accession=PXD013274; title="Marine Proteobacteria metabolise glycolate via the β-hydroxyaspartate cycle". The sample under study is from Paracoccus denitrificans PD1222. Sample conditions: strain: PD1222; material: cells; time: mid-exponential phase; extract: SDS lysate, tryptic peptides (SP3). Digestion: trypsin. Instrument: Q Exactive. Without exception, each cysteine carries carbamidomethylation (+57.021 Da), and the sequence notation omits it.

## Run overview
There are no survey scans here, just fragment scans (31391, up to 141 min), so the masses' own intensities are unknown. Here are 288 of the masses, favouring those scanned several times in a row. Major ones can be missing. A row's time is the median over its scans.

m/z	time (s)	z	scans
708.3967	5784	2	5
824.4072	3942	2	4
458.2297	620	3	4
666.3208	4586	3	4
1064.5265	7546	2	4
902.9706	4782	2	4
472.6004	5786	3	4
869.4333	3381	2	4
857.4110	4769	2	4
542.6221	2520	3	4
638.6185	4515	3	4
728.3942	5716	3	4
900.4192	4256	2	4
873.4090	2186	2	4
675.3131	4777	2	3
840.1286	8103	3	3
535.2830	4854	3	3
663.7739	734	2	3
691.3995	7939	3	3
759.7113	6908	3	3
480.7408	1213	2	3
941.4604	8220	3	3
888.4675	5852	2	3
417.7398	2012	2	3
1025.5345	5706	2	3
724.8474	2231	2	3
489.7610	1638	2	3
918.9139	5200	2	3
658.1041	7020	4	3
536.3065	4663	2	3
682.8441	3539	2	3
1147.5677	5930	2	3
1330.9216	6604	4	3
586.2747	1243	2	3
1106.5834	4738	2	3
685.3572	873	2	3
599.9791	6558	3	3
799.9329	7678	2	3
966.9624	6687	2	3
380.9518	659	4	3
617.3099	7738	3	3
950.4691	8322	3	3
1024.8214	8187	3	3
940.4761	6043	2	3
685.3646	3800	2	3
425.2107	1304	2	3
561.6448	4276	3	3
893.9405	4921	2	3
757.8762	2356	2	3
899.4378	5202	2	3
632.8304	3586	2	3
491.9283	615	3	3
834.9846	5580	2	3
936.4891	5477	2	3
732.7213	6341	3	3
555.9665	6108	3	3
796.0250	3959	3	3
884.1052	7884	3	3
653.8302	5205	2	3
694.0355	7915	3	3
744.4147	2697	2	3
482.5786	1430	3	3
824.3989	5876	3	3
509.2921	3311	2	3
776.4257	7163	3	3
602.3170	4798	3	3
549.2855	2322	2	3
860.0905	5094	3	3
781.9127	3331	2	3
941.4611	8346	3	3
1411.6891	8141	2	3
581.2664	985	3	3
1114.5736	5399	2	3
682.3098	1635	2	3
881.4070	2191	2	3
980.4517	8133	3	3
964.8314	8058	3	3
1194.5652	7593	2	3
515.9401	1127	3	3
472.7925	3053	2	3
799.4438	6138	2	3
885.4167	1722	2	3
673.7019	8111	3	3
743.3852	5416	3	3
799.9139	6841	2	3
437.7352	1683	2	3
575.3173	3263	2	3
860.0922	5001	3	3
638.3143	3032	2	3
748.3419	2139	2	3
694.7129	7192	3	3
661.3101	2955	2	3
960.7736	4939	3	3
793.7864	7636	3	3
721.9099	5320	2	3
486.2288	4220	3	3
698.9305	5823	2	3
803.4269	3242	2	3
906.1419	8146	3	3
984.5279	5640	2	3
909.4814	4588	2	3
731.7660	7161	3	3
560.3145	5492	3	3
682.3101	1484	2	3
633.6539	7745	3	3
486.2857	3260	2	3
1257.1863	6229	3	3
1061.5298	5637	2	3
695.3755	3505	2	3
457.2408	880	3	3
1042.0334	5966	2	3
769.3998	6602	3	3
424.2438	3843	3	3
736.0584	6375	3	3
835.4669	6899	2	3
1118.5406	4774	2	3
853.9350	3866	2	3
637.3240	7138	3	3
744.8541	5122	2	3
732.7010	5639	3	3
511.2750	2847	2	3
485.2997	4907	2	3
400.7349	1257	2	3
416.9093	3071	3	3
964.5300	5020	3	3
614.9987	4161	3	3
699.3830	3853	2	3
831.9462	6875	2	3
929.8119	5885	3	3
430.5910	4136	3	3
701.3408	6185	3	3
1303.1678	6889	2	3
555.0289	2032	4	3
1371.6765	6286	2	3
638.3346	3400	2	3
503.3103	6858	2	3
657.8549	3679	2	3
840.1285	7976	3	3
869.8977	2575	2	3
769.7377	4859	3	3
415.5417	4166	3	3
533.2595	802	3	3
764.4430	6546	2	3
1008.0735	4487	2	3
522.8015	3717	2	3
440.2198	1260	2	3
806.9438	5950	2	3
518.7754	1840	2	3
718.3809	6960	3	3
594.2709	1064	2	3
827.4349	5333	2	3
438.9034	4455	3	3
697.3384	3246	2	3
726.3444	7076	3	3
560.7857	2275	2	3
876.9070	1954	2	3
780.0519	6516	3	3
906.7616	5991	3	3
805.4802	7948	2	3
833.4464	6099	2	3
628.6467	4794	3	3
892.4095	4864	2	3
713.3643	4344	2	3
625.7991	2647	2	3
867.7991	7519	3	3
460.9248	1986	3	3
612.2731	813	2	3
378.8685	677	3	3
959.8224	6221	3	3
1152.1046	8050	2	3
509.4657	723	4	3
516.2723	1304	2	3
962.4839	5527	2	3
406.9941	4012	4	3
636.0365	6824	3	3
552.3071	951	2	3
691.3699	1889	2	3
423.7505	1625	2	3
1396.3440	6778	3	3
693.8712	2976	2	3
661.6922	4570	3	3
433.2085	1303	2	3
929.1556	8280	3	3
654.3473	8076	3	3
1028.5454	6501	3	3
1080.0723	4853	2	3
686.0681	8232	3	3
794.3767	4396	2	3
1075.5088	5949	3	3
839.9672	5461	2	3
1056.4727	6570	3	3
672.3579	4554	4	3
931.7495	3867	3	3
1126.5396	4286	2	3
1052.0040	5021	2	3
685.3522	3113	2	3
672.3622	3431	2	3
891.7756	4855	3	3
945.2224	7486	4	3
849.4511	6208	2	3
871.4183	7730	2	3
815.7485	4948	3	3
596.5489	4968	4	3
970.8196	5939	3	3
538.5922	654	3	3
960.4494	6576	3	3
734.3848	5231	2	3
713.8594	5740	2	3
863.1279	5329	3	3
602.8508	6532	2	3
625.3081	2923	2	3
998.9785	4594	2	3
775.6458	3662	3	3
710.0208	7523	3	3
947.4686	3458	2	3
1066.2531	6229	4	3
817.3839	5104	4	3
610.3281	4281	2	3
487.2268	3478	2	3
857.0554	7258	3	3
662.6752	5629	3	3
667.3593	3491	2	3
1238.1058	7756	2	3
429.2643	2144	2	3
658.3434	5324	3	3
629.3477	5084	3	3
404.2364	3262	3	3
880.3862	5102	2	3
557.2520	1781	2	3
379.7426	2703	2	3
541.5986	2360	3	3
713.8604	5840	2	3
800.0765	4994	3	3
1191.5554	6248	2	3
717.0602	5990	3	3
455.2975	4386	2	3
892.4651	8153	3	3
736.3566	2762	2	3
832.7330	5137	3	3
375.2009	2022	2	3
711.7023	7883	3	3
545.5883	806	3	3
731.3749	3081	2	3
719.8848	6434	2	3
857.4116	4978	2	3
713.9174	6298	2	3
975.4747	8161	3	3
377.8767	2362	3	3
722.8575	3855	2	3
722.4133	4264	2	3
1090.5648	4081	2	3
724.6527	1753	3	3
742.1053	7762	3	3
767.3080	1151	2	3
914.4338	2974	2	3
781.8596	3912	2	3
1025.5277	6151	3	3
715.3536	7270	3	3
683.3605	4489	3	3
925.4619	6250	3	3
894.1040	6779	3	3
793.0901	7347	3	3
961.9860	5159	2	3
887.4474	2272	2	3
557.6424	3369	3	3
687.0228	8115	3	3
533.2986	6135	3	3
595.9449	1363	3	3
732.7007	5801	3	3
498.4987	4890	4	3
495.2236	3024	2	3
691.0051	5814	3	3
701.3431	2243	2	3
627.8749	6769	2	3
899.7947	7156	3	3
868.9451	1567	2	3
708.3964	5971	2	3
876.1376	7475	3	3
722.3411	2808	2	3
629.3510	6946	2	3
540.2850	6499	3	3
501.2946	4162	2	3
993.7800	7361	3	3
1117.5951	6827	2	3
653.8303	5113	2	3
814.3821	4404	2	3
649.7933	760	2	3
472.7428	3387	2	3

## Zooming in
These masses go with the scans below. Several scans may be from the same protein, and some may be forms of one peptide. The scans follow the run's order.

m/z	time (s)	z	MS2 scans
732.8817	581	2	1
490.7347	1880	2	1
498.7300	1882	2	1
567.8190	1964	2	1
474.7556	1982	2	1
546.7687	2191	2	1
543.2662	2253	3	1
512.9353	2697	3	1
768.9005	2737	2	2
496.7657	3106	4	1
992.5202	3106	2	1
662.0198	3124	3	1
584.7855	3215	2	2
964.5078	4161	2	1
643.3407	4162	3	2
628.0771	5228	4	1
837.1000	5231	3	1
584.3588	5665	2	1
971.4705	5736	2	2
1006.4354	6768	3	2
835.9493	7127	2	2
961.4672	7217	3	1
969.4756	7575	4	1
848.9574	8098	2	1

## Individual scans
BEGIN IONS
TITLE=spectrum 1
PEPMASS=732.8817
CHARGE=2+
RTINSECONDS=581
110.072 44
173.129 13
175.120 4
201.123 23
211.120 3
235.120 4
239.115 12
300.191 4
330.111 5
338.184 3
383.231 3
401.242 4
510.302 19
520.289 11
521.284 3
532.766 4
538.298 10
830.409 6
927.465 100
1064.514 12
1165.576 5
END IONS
Marked peaks:
- 110.072: imm. H
- 173.129: a2
- 175.120: y1
- 201.123: b2
- 211.120: int(TH-28)
- 235.120: int(HP)
- 239.115: int(TH)
- 300.191: b3
- 338.184: int(VTH)
- 383.231: b4-18
- 401.242: b4
- 510.302: a5
- 520.289: b5-18
- 532.766: y9^2
- 538.298: b5
- 830.409: y7
- 927.465: y8
- 1064.514: y9
- 1165.576: y10
Hits: {"SIVTHPSTTTHQR": "99%"}
Source protein: O-succinylhomoserine sulfhydrylase (metZ, A1BA18)

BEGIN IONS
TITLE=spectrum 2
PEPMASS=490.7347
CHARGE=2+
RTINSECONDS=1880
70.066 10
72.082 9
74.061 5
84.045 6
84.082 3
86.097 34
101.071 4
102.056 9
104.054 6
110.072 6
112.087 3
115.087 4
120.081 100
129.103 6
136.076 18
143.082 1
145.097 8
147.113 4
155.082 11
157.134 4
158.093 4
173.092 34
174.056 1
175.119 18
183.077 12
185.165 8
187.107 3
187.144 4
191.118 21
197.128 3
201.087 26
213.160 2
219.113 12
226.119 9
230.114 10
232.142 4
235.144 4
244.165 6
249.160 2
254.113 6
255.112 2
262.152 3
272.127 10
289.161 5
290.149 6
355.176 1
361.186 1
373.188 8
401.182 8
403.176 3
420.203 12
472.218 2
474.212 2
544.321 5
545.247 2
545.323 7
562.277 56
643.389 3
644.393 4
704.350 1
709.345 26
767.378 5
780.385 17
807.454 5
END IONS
Marked peaks:
- 84.045: imm. E-18
- 102.056: a1
- 104.054: imm. M
- 112.087: imm. R-17
- 115.087: int(AA-28)
- 120.081: imm. F
- 143.082: int(AA)
- 158.093: y1-17
- 173.092: a2
- 175.119: y1
- 183.077: b2-18
- 191.118: int(AF-28)
- 201.087: b2
- 219.113: int(AF)
- 254.113: b3-18
- 272.127: b3
- 289.161: y2
- 290.149: int(AAF)
- 355.176: y6^2
- 361.186: int(AAFA)
- 401.182: b4-18
- 403.176: y3-17
- 420.203: y3
- 472.218: b5-18
- 474.212: y4-17
- 545.247: y5-17
- 562.277: y5
- 709.345: y6
- 780.385: y7
Hits: {"EAAFAAMNR": "99%"}
Source protein: O-succinylhomoserine sulfhydrylase (metZ, A1BA18)

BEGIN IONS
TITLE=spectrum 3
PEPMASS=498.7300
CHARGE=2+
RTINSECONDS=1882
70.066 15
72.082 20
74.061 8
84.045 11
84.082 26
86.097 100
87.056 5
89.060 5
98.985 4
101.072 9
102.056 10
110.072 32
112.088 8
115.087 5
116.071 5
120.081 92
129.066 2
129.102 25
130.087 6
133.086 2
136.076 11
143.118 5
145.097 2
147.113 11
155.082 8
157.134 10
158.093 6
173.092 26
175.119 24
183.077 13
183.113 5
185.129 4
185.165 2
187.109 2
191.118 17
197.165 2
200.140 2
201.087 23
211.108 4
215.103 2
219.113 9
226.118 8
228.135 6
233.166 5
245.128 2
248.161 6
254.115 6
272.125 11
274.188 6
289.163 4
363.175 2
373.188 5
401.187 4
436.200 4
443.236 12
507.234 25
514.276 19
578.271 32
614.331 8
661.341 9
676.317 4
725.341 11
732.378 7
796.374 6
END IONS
Against scan 2, the neutral mass is about 15.99 Da heavier. Shared peaks include that scan's b2, b3, y1 and y2. Shifted by that mass, divided by the ion's charge: scan 2's y3 to 436.200, y5 to 578.271, y6 to 725.341, y6^2 to 363.175, y7 to 796.374.
Marked peaks:
- 84.045: imm. E-18
- 87.056: imm. N
- 102.056: a1
- 112.088: imm. R-17
- 120.081: imm. F
- 158.093: y1-17
- 173.092: a2
- 175.119: y1
- 183.077: b2-18
- 201.087: b2
- 254.115: b3-18
- 272.125: b3
- 289.163: y2
- 363.175: y6^2
- 401.187: b4-18
- 436.200: y3
- 443.236: y4-64
- 507.234: y4
- 514.276: y5-64
- 578.271: y5
- 661.341: y6-64
- 725.341: y6
- 732.378: y7-64
- 796.374: y7
Hits: {"EAAFAAM(ox)NR": "99%"}
Source protein: O-succinylhomoserine sulfhydrylase (metZ, A1BA18)

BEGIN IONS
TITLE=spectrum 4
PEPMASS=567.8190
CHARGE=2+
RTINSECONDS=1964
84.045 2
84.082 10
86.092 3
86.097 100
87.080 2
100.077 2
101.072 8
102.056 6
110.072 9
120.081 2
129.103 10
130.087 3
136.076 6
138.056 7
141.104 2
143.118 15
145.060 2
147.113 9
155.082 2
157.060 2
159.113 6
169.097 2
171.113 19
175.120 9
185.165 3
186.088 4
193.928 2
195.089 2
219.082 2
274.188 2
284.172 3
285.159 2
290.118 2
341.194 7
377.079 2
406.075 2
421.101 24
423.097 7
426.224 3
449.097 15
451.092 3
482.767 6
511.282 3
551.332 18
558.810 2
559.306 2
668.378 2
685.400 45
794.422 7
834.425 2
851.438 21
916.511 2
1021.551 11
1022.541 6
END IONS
Marked peaks:
- 84.045: imm. E-18
- 84.082: imm. K-17
- 86.097: imm. L/I
- 102.056: imm. E
- 110.072: imm. H
- 129.103: y1-18
- 130.087: y1-17
- 143.118: a2
- 147.113: y1
- 171.113: b2
- 195.089: int(GH)
- 284.172: y2
- 285.159: int(LGN)
- 341.194: y3
- 426.224: y8^2
- 482.767: y9^2
- 511.282: y10^2
- 551.332: y5
- 558.810: prec-18^2
- 559.306: prec-17^2
- 794.422: y7
- 851.438: y8
- 1021.551: y10
Hits: {"IGLGNEPLGHK": "99%"}
Source protein: ErfK/YbiS/YcfS/YnhG family protein (Pden_4043, A1B9B5)

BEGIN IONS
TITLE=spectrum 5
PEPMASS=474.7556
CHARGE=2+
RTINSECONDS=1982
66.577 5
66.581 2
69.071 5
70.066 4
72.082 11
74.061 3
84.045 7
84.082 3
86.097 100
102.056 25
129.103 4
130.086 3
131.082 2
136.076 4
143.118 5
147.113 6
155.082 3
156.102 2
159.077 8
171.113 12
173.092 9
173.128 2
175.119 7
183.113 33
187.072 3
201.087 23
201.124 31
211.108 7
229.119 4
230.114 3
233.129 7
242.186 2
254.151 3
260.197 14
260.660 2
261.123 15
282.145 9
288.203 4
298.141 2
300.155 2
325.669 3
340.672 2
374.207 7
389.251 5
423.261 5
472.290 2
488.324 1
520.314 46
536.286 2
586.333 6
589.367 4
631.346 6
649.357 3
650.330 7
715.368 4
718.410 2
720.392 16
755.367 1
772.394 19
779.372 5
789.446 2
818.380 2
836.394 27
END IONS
Marked peaks:
- 70.066: imm. P
- 72.082: imm. V
- 84.045: imm. E-18
- 84.082: imm. K-17
- 86.097: imm. L/I
- 102.056: a1
- 129.103: y1-18
- 130.086: y1-17
- 136.076: imm. Y
- 147.113: y1
- 173.092: int(AE-28)
- 201.087: int(AE)
- 201.124: a2
- 211.108: b2-18
- 229.119: b2
- 233.129: int(PY-28)
- 242.186: y2-18
- 260.197: y2
- 260.660: y4^2
- 261.123: int(PY)
- 282.145: b3-18
- 298.141: int(AEP)
- 300.155: b3
- 374.207: int(PYL)
- 423.261: y3
- 520.314: y4
- 631.346: y5-18
- 649.357: y5
- 720.392: y6
Hits: {"EVAEPYLK": "99%"}
Source protein: O-succinylhomoserine sulfhydrylase (metZ, A1BA18)
Another precursor seems to contribute: IGENM(ox)TLR, 2+, precursor 475.24. Ions: b2 171.113, y1 175.119, y2 288.203, y3 389.251, y4 536.286, y5 650.330, y6 779.372, y7 836.394

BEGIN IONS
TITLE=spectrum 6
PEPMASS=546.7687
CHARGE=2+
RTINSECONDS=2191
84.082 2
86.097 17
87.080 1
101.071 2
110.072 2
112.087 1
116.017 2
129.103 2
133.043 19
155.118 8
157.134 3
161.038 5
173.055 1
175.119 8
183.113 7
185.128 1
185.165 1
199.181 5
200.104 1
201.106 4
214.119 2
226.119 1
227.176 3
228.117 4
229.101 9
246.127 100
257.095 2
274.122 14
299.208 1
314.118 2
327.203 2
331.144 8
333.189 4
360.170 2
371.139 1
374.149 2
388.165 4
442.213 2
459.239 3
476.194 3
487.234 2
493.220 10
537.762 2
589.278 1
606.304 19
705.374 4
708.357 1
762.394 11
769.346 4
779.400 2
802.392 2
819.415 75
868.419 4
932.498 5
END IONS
Marked peaks:
- 86.097: imm. L/I
- 112.087: imm. R-17
- 133.043: a1
- 175.119: y1
- 214.119: int(GGV)
- 246.127: a2
- 274.122: b2
- 327.203: int(LGGV)
- 331.144: b3
- 333.189: y3
- 360.170: a4
- 388.165: b4
- 459.239: a5
- 476.194: y4-17
- 487.234: b5
- 493.220: y4
- 537.762: prec-18^2
- 589.278: y5-17
- 606.304: y5
- 705.374: y6
- 762.394: y7
- 802.392: y8-17
- 819.415: y8
- 932.498: y9
Hits: {"CLGGVICGTR": "99%"}
Source protein: O-succinylhomoserine sulfhydrylase (metZ, A1BA18)

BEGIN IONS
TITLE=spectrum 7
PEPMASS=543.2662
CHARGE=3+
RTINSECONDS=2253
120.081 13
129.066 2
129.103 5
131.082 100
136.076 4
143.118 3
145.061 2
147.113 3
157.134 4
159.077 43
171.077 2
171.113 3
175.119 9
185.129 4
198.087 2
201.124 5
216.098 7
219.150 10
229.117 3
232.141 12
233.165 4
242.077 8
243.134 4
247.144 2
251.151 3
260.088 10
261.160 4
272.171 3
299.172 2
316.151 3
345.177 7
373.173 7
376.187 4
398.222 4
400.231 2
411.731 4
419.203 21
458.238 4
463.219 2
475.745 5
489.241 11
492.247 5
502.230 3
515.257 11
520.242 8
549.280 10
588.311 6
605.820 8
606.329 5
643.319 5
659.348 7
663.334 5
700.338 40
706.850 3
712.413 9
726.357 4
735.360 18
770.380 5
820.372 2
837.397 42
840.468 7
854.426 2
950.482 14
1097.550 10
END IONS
Marked peaks:
- 120.081: imm. F
- 129.066: int(AG)
- 131.082: a2
- 145.061: int(GS)
- 159.077: b2
- 175.119: y1
- 198.087: b3-18
- 201.124: int(DI-28)
- 216.098: b3
- 229.117: int(DI)
- 232.141: y2
- 233.165: int(IF-28)
- 242.077: int(GSD-18)
- 251.151: int(IH)
- 260.088: int(GSD)
- 261.160: int(IF)
- 316.151: int(SDI)
- 373.173: int(GSDI)
- 376.187: int(DIF)
- 398.222: int(FIH)
- 419.203: y8^2
- 458.238: y4
- 463.219: int(SDIF)
- 475.745: y9^2
- 515.257: y5
- 549.280: y10^2
- 605.820: y11^2
- 643.319: y6
- 663.334: y12^2
- 700.338: y7
- 706.850: y13^2
- 726.357: y14-18^2
- 735.360: y14^2
- 820.372: y8-17
- 837.397: y8
- 950.482: y9
- 1097.550: y10
Hits: {"SAGSDIFIHGQGPEGR": "99%"}
Source protein: ErfK/YbiS/YcfS/YnhG family protein (Pden_4043, A1B9B5)

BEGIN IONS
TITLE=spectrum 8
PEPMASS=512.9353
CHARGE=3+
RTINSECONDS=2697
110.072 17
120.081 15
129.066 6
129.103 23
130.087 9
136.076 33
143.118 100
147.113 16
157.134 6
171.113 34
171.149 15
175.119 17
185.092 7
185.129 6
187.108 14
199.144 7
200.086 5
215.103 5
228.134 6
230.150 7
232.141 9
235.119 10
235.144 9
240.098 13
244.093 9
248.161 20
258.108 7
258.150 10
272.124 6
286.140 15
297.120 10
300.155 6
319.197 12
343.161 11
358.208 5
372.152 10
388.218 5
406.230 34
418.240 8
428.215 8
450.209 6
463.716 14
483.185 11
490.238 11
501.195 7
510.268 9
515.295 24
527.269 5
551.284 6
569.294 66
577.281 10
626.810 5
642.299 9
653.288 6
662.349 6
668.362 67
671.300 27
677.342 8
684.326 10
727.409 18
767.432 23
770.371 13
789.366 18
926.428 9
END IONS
Marked peaks:
- 129.066: int(GA)
- 129.103: y1-18
- 130.087: y1-17
- 136.076: imm. Y
- 143.118: a2
- 147.113: y1
- 171.113: b2
- 171.149: int(VV-28)
- 187.108: int(DV-28)
- 199.144: int(VV)
- 215.103: int(DV)
- 230.150: y2-18
- 240.098: int(EQ-18)
- 244.093: int(GAD)
- 248.161: y2
- 258.108: int(EQ)
- 286.140: int(ADV)
- 300.155: b3
- 319.197: y3
- 343.161: int(GADV)
- 372.152: int(QGAD)
- 388.218: y4-18
- 406.230: y4
- 428.215: b4
- 551.284: y5-18
- 569.294: y5
- 653.288: b7-18
- 668.362: y6
- 671.300: b7
- 767.432: y7
- 770.371: b8
Hits: {"AVEQGADVVVYSATK": "99%"}
Source protein: O-succinylhomoserine sulfhydrylase (metZ, A1BA18)

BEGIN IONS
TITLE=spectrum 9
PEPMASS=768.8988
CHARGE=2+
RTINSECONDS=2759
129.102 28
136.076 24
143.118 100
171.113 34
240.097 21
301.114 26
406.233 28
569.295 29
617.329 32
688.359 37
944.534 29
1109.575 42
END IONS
The same neutral mass as scan 8, at another charge. Shared peaks include scan 8's b2, y4 and y5.
Marked peaks:
- 129.102: y1-18
- 136.076: imm. Y
- 143.118: a2
- 171.113: b2
- 406.233: y4
- 569.295: y5
- 1109.575: y11
Hits: {"AVEQGADVVVYSATK": "90%"}
Source protein: O-succinylhomoserine sulfhydrylase (metZ, A1BA18)

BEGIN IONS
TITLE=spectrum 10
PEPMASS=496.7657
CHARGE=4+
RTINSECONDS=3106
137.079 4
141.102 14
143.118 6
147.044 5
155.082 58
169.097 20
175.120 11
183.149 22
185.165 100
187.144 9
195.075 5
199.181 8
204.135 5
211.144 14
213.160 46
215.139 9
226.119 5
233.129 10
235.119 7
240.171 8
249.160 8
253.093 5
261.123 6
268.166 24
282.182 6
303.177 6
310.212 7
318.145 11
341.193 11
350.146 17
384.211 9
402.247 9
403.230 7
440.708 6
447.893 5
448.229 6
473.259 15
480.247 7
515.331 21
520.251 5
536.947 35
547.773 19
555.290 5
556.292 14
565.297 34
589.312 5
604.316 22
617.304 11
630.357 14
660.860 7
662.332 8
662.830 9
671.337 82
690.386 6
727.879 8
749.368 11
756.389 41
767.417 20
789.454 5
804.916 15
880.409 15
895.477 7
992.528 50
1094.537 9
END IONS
Marked peaks:
- 155.082: int(PG)
- 175.120: y1
- 183.149: int(LP-28)
- 185.165: a2
- 211.144: int(LP)
- 213.160: b2
- 226.119: int(PQ)
- 233.129: int(YP-28)
- 235.119: int(HP)
- 253.093: int(DH)
- 261.123: int(YP)
- 268.166: int(PGL)
- 303.177: y2
- 318.145: int(YPG)
- 350.146: int(PDH)
- 384.211: y6^2
- 402.247: y3
- 447.893: y11^3
- 448.229: y11^3+i
- 480.247: int(PGLPD)
- 515.331: y4
- 536.947: y14^3
- 556.292: y9-18^2
- 565.297: y9^2
- 617.304: int(PGLPDH)
- 630.357: y5
- 662.332: y11-18^2
- 662.830: y11-17^2
- 671.337: y11^2
- 727.879: y12^2
- 756.389: y13^2
- 767.417: y6
- 804.916: y14^2
- 895.477: y7
- 992.528: b9
Hits: {"VIYPGLPDHPQHDLVQR": "99%"}
Source protein: O-succinylhomoserine sulfhydrylase (metZ, A1BA18)
Another precursor seems to contribute: APIITIMGHVDHGK, 3+, precursor 496.94. Ions: b2 169.097, y2 204.135, b3 282.182, y3 341.193, y5 555.290, y7 749.368, y8 880.409, y10 1094.537

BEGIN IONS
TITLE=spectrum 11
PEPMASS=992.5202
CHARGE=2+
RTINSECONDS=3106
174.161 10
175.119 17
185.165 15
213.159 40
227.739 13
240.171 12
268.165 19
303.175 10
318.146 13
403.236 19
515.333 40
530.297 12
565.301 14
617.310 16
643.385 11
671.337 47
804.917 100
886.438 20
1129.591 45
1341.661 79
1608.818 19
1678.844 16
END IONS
Same neutral mass as scan 10, in a different charge state and at about the same time. Shared peaks include scan 10's b2, y1, y2, y4, y9^2, y11^2 and y14^2.
Marked peaks:
- 175.119: y1
- 185.165: a2
- 213.159: b2
- 268.165: int(PGL)
- 303.175: y2
- 318.146: int(YPG)
- 515.333: y4
- 530.297: b5
- 565.301: y9^2
- 643.385: b6
- 671.337: y11^2
- 804.917: y14^2
- 886.438: y15^2
- 1129.591: y9
- 1341.661: y11
- 1608.818: y14
Hits: {"VIYPGLPDHPQHDLVQR": "99%"}
Source protein: O-succinylhomoserine sulfhydrylase (metZ, A1BA18)

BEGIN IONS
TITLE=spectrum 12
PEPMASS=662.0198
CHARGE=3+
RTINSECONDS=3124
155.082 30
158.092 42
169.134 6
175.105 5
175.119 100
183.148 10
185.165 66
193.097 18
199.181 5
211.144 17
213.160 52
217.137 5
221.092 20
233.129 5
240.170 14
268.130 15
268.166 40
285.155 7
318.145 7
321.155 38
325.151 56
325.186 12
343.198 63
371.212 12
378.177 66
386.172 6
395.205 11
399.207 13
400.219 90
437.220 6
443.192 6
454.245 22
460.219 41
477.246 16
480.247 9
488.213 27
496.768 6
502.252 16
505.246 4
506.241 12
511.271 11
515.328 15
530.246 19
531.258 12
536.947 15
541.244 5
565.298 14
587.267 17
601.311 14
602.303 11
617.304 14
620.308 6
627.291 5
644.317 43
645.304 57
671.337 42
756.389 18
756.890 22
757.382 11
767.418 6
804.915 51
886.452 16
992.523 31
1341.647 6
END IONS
The same neutral mass as scan 10, in a different charge state and at about the same time. Recurring here: scan 10's y1, y4, y6, y9^2, y11^2, y13^2, y14^2 and y14^3.
Marked peaks:
- 158.092: y1-17
- 175.119: y1
- 185.165: a2
- 213.160: b2
- 268.166: int(PGL)
- 318.145: int(YPG)
- 480.247: int(PGLPD)
- 496.768: b9^2
- 515.328: y4
- 536.947: y14^3
- 565.298: y9^2
- 617.304: int(PGLPDH)
- 671.337: y11^2
- 756.389: y13^2
- 756.890: y13^2+i
- 767.418: y6
- 804.915: y14^2
- 886.452: y15^2
- 992.523: b9
Hits: {"VIYPGLPDHPQHDLVQR": "99%"}
Source protein: O-succinylhomoserine sulfhydrylase (metZ, A1BA18)

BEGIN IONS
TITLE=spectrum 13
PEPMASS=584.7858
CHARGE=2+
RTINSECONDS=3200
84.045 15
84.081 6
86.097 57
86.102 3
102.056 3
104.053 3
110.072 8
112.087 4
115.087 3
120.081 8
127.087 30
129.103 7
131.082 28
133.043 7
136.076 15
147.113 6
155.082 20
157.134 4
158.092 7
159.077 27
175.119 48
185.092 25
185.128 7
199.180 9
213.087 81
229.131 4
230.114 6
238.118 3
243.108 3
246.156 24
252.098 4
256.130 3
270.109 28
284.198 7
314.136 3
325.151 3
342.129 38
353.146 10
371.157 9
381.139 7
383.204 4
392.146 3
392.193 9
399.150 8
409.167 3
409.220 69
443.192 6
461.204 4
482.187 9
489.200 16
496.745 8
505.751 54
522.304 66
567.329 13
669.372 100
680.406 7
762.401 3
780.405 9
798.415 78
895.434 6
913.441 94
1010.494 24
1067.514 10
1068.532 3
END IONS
Marked peaks:
- 84.045: imm. E-18
- 86.097: imm. L/I
- 102.056: imm. E
- 112.087: imm. R-17
- 120.081: imm. F
- 127.087: int(GP-28)
- 131.082: a2
- 136.076: imm. Y
- 155.082: int(GP)
- 158.092: y1-17
- 159.077: b2
- 175.119: y1
- 185.092: int(PD-28)
- 213.087: int(PD)
- 229.131: y2-17
- 238.118: b3-18
- 246.156: y2
- 256.130: b3
- 270.109: int(GPD)
- 342.129: int(PDE)
- 353.146: b4-18
- 371.157: b4
- 392.146: int(DEF)
- 392.193: y3-17
- 399.150: int(GPDE)
- 409.220: y3
- 482.187: b5-18
- 489.200: int(PDEF)
- 496.745: y8-18^2
- 505.751: y8^2
- 522.304: y4
- 669.372: y5
- 780.405: y6-18
- 798.415: y6
- 895.434: y7-18
- 913.441: y7
- 1010.494: y8
- 1067.514: y9
Hits: {"TGPDEFIYAR": "99%"}
Source protein: O-succinylhomoserine sulfhydrylase (metZ, A1BA18)

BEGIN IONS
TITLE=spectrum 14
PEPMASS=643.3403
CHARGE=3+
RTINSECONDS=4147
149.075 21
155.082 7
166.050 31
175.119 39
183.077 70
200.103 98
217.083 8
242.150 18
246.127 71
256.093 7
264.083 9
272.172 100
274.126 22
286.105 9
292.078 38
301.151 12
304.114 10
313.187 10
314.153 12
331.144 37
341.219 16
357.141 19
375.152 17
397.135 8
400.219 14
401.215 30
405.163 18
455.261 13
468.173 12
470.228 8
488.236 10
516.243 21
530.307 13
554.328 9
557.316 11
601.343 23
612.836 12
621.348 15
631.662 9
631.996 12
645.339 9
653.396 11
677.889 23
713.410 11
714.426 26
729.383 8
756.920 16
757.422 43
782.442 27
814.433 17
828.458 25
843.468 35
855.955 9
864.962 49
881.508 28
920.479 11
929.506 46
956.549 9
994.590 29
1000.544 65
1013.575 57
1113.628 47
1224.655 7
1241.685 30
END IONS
Marked peaks:
- 175.119: y1
- 183.077: b2-17
- 200.103: b2
- 217.083: int(TD)
- 242.150: int(LQ)
- 272.172: y2
- 286.105: int(TDS-18)
- 301.151: b3
- 304.114: int(TDS)
- 313.187: int(ALQ)
- 375.152: int(TDSA)
- 400.219: int(SALQ)
- 401.215: y3
- 470.228: int(KDEP)
- 516.243: y4
- 557.316: y10^2
- 612.836: y11-17^2
- 621.348: y11^2
- 677.889: y12^2
- 713.410: y13^2
- 756.920: y14^2
- 757.422: y6
- 814.433: y15^2
- 828.458: y7
- 855.955: y16-18^2
- 864.962: y16^2
- 920.479: y17-17^2
- 929.506: y8
- 1000.544: y9
- 1113.628: y10
- 1224.655: y11-17
- 1241.685: y11
Hits: {"AQTDSALQLATALKDEPR": "99%"}
Source protein: O-succinylhomoserine sulfhydrylase (metZ, A1BA18)

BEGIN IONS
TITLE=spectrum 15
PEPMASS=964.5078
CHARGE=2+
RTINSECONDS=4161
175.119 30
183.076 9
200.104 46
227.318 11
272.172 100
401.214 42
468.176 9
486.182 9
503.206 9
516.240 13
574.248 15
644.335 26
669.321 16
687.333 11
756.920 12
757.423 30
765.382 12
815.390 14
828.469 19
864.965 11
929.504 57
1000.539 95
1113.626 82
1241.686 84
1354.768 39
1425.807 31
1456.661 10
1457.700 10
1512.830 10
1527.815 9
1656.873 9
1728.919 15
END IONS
The same neutral mass as scan 14, at another charge and at about the same time. Recurring here: scan 14's y6, y7, y8, y9, y10, y11, y14^2 and y16^2.
Marked peaks:
- 175.119: y1
- 183.076: b2-17
- 200.104: b2
- 272.172: y2
- 401.214: y3
- 486.182: b5-17
- 503.206: b5
- 516.240: y4
- 574.248: b6
- 644.335: y5
- 669.321: b7-18
- 687.333: b7
- 756.920: y14^2
- 757.423: y6
- 815.390: b8
- 828.469: y7
- 864.965: y16^2
- 929.504: y8
- 1000.539: y9
- 1113.626: y10
- 1241.686: y11
- 1354.768: y12
- 1425.807: y13
- 1512.830: y14
- 1527.815: b15
- 1656.873: b16
- 1728.919: y16
Hits: {"AQTDSALQLATALKDEPR": "99%"}
Source protein: O-succinylhomoserine sulfhydrylase (metZ, A1BA18)

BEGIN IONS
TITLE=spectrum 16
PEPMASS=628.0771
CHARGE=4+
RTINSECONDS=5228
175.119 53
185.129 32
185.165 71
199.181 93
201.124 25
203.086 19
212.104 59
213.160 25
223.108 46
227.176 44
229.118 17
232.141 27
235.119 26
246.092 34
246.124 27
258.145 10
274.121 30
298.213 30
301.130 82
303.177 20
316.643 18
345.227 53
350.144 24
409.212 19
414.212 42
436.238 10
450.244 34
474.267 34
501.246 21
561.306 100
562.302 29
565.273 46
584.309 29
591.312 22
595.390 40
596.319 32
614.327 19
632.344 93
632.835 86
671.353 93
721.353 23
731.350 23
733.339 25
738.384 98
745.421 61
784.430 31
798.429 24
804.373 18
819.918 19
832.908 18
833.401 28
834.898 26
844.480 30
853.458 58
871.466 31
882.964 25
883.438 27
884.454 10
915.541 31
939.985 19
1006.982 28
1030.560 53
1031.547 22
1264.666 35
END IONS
Marked peaks:
- 175.119: y1
- 185.129: int(LA)
- 185.165: int(VL-28)
- 201.124: int(LS)
- 212.104: int(PN)
- 213.160: int(VL)
- 232.141: y2
- 235.119: int(PH)
- 258.145: int(SIG)
- 301.130: b2
- 345.227: y3
- 350.144: int(PHD)
- 414.212: b3
- 436.238: b8^2
- 474.267: y4
- 501.246: b4
- 561.306: y5
- 584.309: y11^2
- 596.319: b5-18
- 614.327: b5
- 632.344: y6
- 632.835: y12^2
- 671.353: b6
- 738.384: y14^2
- 745.421: y7
- 784.430: b7
- 819.918: y15^2
- 833.401: b15^2
- 844.480: y8
- 853.458: b8-18
- 871.466: b8
- 1030.560: y10
- 1264.666: y12
Hits: {"YHLSIGISYPNPHDAVLASELGR": "99%"}
Source protein: ErfK/YbiS/YcfS/YnhG family protein (Pden_4043, A1B9B5)

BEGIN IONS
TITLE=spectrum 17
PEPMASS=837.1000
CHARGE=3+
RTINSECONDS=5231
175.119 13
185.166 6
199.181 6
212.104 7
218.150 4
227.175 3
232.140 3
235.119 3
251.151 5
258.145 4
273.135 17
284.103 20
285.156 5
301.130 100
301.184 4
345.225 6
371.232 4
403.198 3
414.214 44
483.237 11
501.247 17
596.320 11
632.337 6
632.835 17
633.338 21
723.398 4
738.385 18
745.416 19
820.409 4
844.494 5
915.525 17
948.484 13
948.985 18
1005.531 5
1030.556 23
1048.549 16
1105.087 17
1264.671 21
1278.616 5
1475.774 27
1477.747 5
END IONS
The same neutral mass as scan 16, in a different charge state and at about the same time. The peaks in common include that scan's y3, y6, y7, y8, y10, y12, y12^2 and y14^2.
Marked peaks:
- 175.119: y1
- 212.104: int(PN)
- 232.140: y2
- 235.119: int(PH)
- 251.151: int(HL)
- 258.145: int(SIG)
- 273.135: a2
- 301.130: b2
- 345.225: y3
- 371.232: int(LSIG)
- 414.214: b3
- 483.237: b4-18
- 501.247: b4
- 596.320: b5-18
- 632.337: y6
- 632.835: y12^2
- 633.338: int(PHDAVL)
- 738.385: y14^2
- 745.416: y7
- 844.494: y8
- 915.525: y9
- 948.484: y18^2
- 948.985: y18^2+i
- 1030.556: y10
- 1048.549: y20^2
- 1105.087: y21^2
- 1264.671: y12
- 1475.774: y14
Hits: {"YHLSIGISYPNPHDAVLASELGR": "99%"}
Source protein: ErfK/YbiS/YcfS/YnhG family protein (Pden_4043, A1B9B5)

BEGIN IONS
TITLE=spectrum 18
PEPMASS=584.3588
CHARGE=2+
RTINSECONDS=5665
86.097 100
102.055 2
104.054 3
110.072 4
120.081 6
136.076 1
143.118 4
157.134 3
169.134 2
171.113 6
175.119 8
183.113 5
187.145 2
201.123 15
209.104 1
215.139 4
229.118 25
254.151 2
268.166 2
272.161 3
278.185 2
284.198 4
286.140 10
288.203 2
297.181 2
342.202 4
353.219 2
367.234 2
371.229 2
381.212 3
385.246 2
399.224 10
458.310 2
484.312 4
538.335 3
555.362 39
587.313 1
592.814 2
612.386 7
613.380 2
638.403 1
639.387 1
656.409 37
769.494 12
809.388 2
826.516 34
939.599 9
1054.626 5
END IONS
Marked peaks:
- 86.097: imm. L/I
- 143.118: int(LG-28)
- 171.113: int(LG)
- 175.119: y1
- 187.145: int(IT-28)
- 201.123: a2
- 215.139: int(IT)
- 229.118: b2
- 254.151: int(GIT-18)
- 268.166: int(PGL)
- 272.161: int(GIT)
- 278.185: y5^2
- 284.198: int(LGI)
- 286.140: int(DLG)
- 288.203: y2
- 342.202: b3
- 371.229: a4
- 381.212: b4-18
- 385.246: y7^2
- 399.224: b4
- 458.310: y4
- 538.335: y5-17
- 555.362: y5
- 638.403: y6-18
- 639.387: y6-17
- 656.409: y6
- 769.494: y7
- 826.516: y8
- 939.599: y9
- 1054.626: y10
Hits: {"LDLGITPGLLR": "99%"}
Source protein: O-succinylhomoserine sulfhydrylase (metZ, A1BA18)

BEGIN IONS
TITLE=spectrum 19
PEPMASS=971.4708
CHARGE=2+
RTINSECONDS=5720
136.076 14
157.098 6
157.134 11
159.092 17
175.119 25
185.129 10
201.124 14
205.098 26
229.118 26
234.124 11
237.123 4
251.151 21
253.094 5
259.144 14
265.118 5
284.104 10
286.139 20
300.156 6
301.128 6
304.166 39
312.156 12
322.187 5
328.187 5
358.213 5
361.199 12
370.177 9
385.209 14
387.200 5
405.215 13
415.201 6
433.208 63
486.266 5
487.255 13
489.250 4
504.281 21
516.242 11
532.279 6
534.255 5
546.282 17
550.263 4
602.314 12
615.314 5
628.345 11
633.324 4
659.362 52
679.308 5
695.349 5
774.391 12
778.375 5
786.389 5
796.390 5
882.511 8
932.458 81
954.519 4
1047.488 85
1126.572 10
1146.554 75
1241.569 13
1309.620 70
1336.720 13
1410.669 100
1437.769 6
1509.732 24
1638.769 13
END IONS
Marked peaks:
- 136.076: imm. Y
- 157.098: int(GV)
- 159.092: imm. W
- 175.119: y1
- 201.124: int(VT)
- 205.098: b2
- 229.118: int(VE)
- 237.123: int(TY-28)
- 265.118: int(TY)
- 286.139: int(GVE)
- 304.166: b3
- 328.187: int(VEV)
- 361.199: y2
- 385.209: int(GVEV)
- 405.215: a4
- 415.201: b4-18
- 433.208: b4
- 504.281: a5
- 532.279: b5
- 546.282: y4
- 615.314: b6-18
- 633.324: b6
- 659.362: y5
- 774.391: y6
- 778.375: b7-18
- 796.390: b7
- 932.458: y8
- 1047.488: y9
- 1146.554: y10
- 1309.620: y11
- 1410.669: y12
- 1509.732: y13
- 1638.769: y14
Hits: {"FGVEVTYVDGTDLGQWR": "99%"}
Source protein: O-succinylhomoserine sulfhydrylase (metZ, A1BA18)
Another precursor seems to contribute: AIDAGDAEAGASVHLVTPELDAGPILGQAR, 3+, precursor 972.17. Ions: b2 185.129, b3 300.156, y9 882.511, y13 1336.720, y14 1437.769

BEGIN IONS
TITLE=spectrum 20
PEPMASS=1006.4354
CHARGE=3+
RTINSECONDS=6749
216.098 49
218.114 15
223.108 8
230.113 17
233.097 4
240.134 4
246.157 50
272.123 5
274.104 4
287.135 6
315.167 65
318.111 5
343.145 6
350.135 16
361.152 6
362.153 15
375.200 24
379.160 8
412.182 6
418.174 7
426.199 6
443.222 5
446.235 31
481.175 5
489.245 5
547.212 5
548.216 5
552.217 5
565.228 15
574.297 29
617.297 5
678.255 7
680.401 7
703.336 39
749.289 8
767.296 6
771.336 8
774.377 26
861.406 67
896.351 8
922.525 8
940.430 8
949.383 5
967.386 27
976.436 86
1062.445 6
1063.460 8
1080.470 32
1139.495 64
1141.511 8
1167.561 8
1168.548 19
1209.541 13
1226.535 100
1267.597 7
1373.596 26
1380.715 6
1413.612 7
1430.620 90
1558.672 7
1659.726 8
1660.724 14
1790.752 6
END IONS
Marked peaks:
- 216.098: b2
- 230.113: int(TQ)
- 233.097: int(MT)
- 246.157: y2
- 272.123: int(AEA)
- 274.104: int(DSA)
- 287.135: int(TQG)
- 318.111: int(GEM)
- 350.135: int(YGE)
- 361.152: b3-18
- 375.200: y3
- 379.160: b3
- 418.174: b4-18
- 446.235: y4
- 481.175: int(YGEM)
- 547.212: b5-18
- 565.228: b5
- 574.297: y5
- 678.255: b6-18
- 703.336: y6
- 749.289: b7-18
- 767.296: b7
- 771.336: y14-17^2
- 774.377: y7
- 861.406: y8
- 896.351: b8
- 949.383: b9-18
- 967.386: b9
- 976.436: y9
- 1062.445: b10-18
- 1080.470: b10
- 1139.495: y10
- 1209.541: b11-18
- 1226.535: y11
- 1373.596: y12
- 1413.612: y13-17
- 1430.620: y13
- 1558.672: y14
- 1659.726: y15
- 1660.724: y15+i
- 1790.752: y16
Hits: {"SQYGEMAEALFMTQGFSYDSAEQAEAR": "99%"}
Source protein: O-succinylhomoserine sulfhydrylase (metZ, A1BA18)

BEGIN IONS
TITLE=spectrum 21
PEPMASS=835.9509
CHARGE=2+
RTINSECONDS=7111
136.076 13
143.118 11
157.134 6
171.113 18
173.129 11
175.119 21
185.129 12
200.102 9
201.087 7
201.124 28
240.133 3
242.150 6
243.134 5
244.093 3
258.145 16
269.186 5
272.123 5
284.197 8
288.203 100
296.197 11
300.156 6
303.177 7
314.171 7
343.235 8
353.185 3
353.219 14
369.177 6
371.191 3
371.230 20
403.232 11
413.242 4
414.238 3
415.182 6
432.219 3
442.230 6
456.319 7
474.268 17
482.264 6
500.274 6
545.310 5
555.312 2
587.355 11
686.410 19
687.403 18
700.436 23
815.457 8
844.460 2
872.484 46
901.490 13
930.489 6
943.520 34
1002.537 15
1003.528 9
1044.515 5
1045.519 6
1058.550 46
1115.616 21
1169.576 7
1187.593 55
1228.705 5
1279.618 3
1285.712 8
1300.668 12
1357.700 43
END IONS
Marked peaks:
- 143.118: int(IG-28)
- 171.113: int(IG)
- 173.129: a2
- 175.119: y1
- 201.124: b2
- 240.133: int(SIG-18)
- 243.134: int(LE)
- 244.093: int(DAG)
- 258.145: int(SIG)
- 284.197: int(IGL)
- 288.203: y2
- 296.197: b3-18
- 300.156: int(GLE)
- 343.235: a4
- 353.219: b4-18
- 371.230: b4
- 403.232: y3
- 413.242: int(IGLE)
- 415.182: int(GLED)
- 474.268: y4
- 587.355: y5
- 700.436: y6
- 815.457: y7
- 872.484: y8
- 943.520: y9
- 1058.550: y10
- 1169.576: y11-18
- 1187.593: y11
- 1300.668: y12
- 1357.700: y13
Hits: {"LSIGLEDAGDLIADIR": "99%"}
Source protein: O-succinylhomoserine sulfhydrylase (metZ, A1BA18)
Another precursor seems to contribute: LAEAGILTGWIIEQR, 2+, precursor 835.47. Ions: b2 185.129, y2 303.177, b3 314.171, y3 432.219, b5 442.230, b6 555.312, y7 901.490, y8 1002.537, y9 1115.616, y10 1228.705

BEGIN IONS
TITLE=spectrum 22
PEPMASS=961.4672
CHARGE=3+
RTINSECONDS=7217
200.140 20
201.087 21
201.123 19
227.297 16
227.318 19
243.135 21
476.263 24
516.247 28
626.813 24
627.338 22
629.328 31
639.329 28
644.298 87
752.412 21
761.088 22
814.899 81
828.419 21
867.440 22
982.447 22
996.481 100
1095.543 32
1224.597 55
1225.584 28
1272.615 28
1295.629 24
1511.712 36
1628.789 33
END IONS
Marked peaks:
- 201.087: int(AE)
- 201.123: int(VT)
- 476.263: y4
- 639.329: y5
- 752.412: y6
- 867.440: y7
- 996.481: y8
- 1095.543: y9
- 1224.597: y10
- 1272.615: b11
- 1295.629: y11
- 1511.712: y13
Hits: {"LRQDWTAGCIAVTDAEVEDIYAMVR": "90%"}
Source protein: ErfK/YbiS/YcfS/YnhG family protein (Pden_4043, A1B9B5)

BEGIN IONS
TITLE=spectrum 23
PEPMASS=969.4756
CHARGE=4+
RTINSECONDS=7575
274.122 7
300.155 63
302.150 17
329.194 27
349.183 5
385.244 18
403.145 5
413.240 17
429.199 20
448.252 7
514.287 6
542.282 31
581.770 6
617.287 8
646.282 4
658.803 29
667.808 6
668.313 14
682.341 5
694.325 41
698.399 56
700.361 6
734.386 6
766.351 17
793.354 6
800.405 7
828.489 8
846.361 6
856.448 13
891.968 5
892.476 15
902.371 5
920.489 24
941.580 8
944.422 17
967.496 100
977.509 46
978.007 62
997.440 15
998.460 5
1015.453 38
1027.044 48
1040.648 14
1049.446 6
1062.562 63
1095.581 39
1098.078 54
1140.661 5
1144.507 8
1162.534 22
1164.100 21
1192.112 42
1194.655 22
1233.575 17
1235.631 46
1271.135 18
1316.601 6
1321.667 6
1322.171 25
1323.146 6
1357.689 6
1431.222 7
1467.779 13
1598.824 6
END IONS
Marked peaks:
- 274.122: int(CL)
- 300.155: b3
- 349.183: y3
- 385.244: a4
- 403.145: int(GTED)
- 413.240: b4
- 429.199: int(ADLE)
- 448.252: y4
- 514.287: a5
- 542.282: b5
- 682.341: b7-18
- 698.399: y6
- 700.361: b7
- 734.386: y13^2
- 856.448: y15^2
- 891.968: y16^2
- 920.489: y17^2
- 944.422: b9
- 967.496: y9
- 977.509: y18^2
- 978.007: y18^2+i
- 997.440: b10-18
- 1015.453: b10
- 1027.044: y19^2
- 1062.562: y20^2
- 1095.581: y10
- 1098.078: y21^2
- 1144.507: b11-18
- 1162.534: b11
- 1192.112: y23^2
- 1194.655: y11
- 1233.575: b12
- 1235.631: y24^2
- 1271.135: y25^2
- 1316.601: b13-18
- 1321.667: y26^2
- 1467.779: y13
- 1598.824: y14
Hits: {"IADLEGTEDAFATASGMAAVNGALMCLVKPGDHIVSSR": "99%"}
Source protein: O-succinylhomoserine sulfhydrylase (metZ, A1BA18)

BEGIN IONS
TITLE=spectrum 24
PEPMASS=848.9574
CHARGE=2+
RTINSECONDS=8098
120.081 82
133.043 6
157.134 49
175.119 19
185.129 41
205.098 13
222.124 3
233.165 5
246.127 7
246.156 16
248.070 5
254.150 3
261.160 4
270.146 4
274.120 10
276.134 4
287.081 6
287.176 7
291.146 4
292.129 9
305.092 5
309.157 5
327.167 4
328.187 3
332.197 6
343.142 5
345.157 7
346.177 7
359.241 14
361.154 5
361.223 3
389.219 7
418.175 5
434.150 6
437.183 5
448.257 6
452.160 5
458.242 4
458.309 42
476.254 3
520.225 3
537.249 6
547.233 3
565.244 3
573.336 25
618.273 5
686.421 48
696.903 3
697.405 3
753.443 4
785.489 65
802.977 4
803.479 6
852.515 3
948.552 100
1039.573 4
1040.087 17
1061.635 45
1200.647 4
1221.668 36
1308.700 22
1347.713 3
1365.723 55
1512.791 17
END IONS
Marked peaks:
- 120.081: imm. F
- 133.043: imm. C(cam)
- 157.134: a2
- 175.119: y1
- 185.129: b2
- 205.098: int(FG)
- 233.165: int(LF-28)
- 246.127: int(CL-28)
- 246.156: y2
- 248.070: int(SC)
- 261.160: int(LF)
- 274.120: int(CL)
- 287.081: int(GSC-18)
- 292.129: int(FGS)
- 305.092: int(GSC)
- 328.187: int(VLD)
- 332.197: b3
- 343.142: int(SCL-18)
- 359.241: y3
- 361.154: int(SCL)
- 361.223: a4
- 389.219: b4
- 418.175: int(GSCL)
- 437.183: int(CLY)
- 448.257: a5
- 452.160: int(FGSC)
- 458.242: b5-18
- 458.309: y4
- 476.254: b5
- 573.336: y5
- 618.273: b6-18
- 686.421: y6
- 785.489: y7
- 948.552: y8
- 1061.635: y9
- 1221.668: y10
- 1308.700: y11
- 1347.713: y12-18
- 1365.723: y12
- 1512.791: y13
Hits: {"ALFGSCLYVLDVLAR": "99%"}
Source protein: O-succinylhomoserine sulfhydrylase (metZ, A1BA18)

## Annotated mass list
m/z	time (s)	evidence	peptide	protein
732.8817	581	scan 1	SIVTHPSTTTHQR	metZ
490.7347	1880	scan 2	EAAFAAMNR	metZ
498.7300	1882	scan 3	EAAFAAM(ox)NR	metZ
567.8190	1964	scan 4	IGLGNEPLGHK	ErfK/YbiS/YcfS/YnhG family protein (A1B9B5)
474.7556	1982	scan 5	EVAEPYLK	metZ
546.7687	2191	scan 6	CLGGVICGTR	metZ
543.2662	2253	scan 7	SAGSDIFIHGQGPEGR	ErfK/YbiS/YcfS/YnhG family protein (A1B9B5)
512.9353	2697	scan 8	AVEQGADVVVYSATK	metZ
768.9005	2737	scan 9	AVEQGADVVVYSATK	metZ
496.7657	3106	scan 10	VIYPGLPDHPQHDLVQR	metZ
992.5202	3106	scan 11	VIYPGLPDHPQHDLVQR	metZ
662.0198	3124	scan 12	VIYPGLPDHPQHDLVQR	metZ
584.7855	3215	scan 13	TGPDEFIYAR	metZ
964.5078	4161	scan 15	AQTDSALQLATALKDEPR	metZ
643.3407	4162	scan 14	AQTDSALQLATALKDEPR	metZ
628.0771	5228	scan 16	YHLSIGISYPNPHDAVLASELGR	ErfK/YbiS/YcfS/YnhG family protein (A1B9B5)
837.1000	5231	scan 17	YHLSIGISYPNPHDAVLASELGR	ErfK/YbiS/YcfS/YnhG family protein (A1B9B5)
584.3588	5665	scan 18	LDLGITPGLLR	metZ
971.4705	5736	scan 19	FGVEVTYVDGTDLGQWR	metZ
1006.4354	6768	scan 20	SQYGEMAEALFMTQGFSYDSAEQAEAR	metZ
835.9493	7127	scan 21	LSIGLEDAGDLIADIR	metZ
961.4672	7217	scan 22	LRQDWTAGCIAVTDAEVEDIYAMVR	ErfK/YbiS/YcfS/YnhG family protein (A1B9B5)
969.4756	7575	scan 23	IADLEGTEDAFATASGMAAVNGALMCLVKPGDHIVSSR	metZ
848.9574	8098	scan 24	ALFGSCLYVLDVLAR	metZ

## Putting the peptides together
- Scans 1, 2, 3, 5, 6, 8, 9, 10, 11, 12, 13, 14, 15, 18, 19, 20, 21, 23 and 24: 14 peptides of O-succinylhomoserine sulfhydrylase (metZ, A1BA18). These scans cover residues 28-54, 58-67, 80-149, 202-216, 224-233, 238-245, 272-289, 293-309, 326-334, 349-361 and 368-394 of its 398 residues.
- Scans 4, 7, 16, 17 and 22: 4 peptides of ErfK/YbiS/YcfS/YnhG family protein (Pden_4043, A1B9B5). These scans cover residues 59-69, 93-131 and 136-160 of its 169 residues.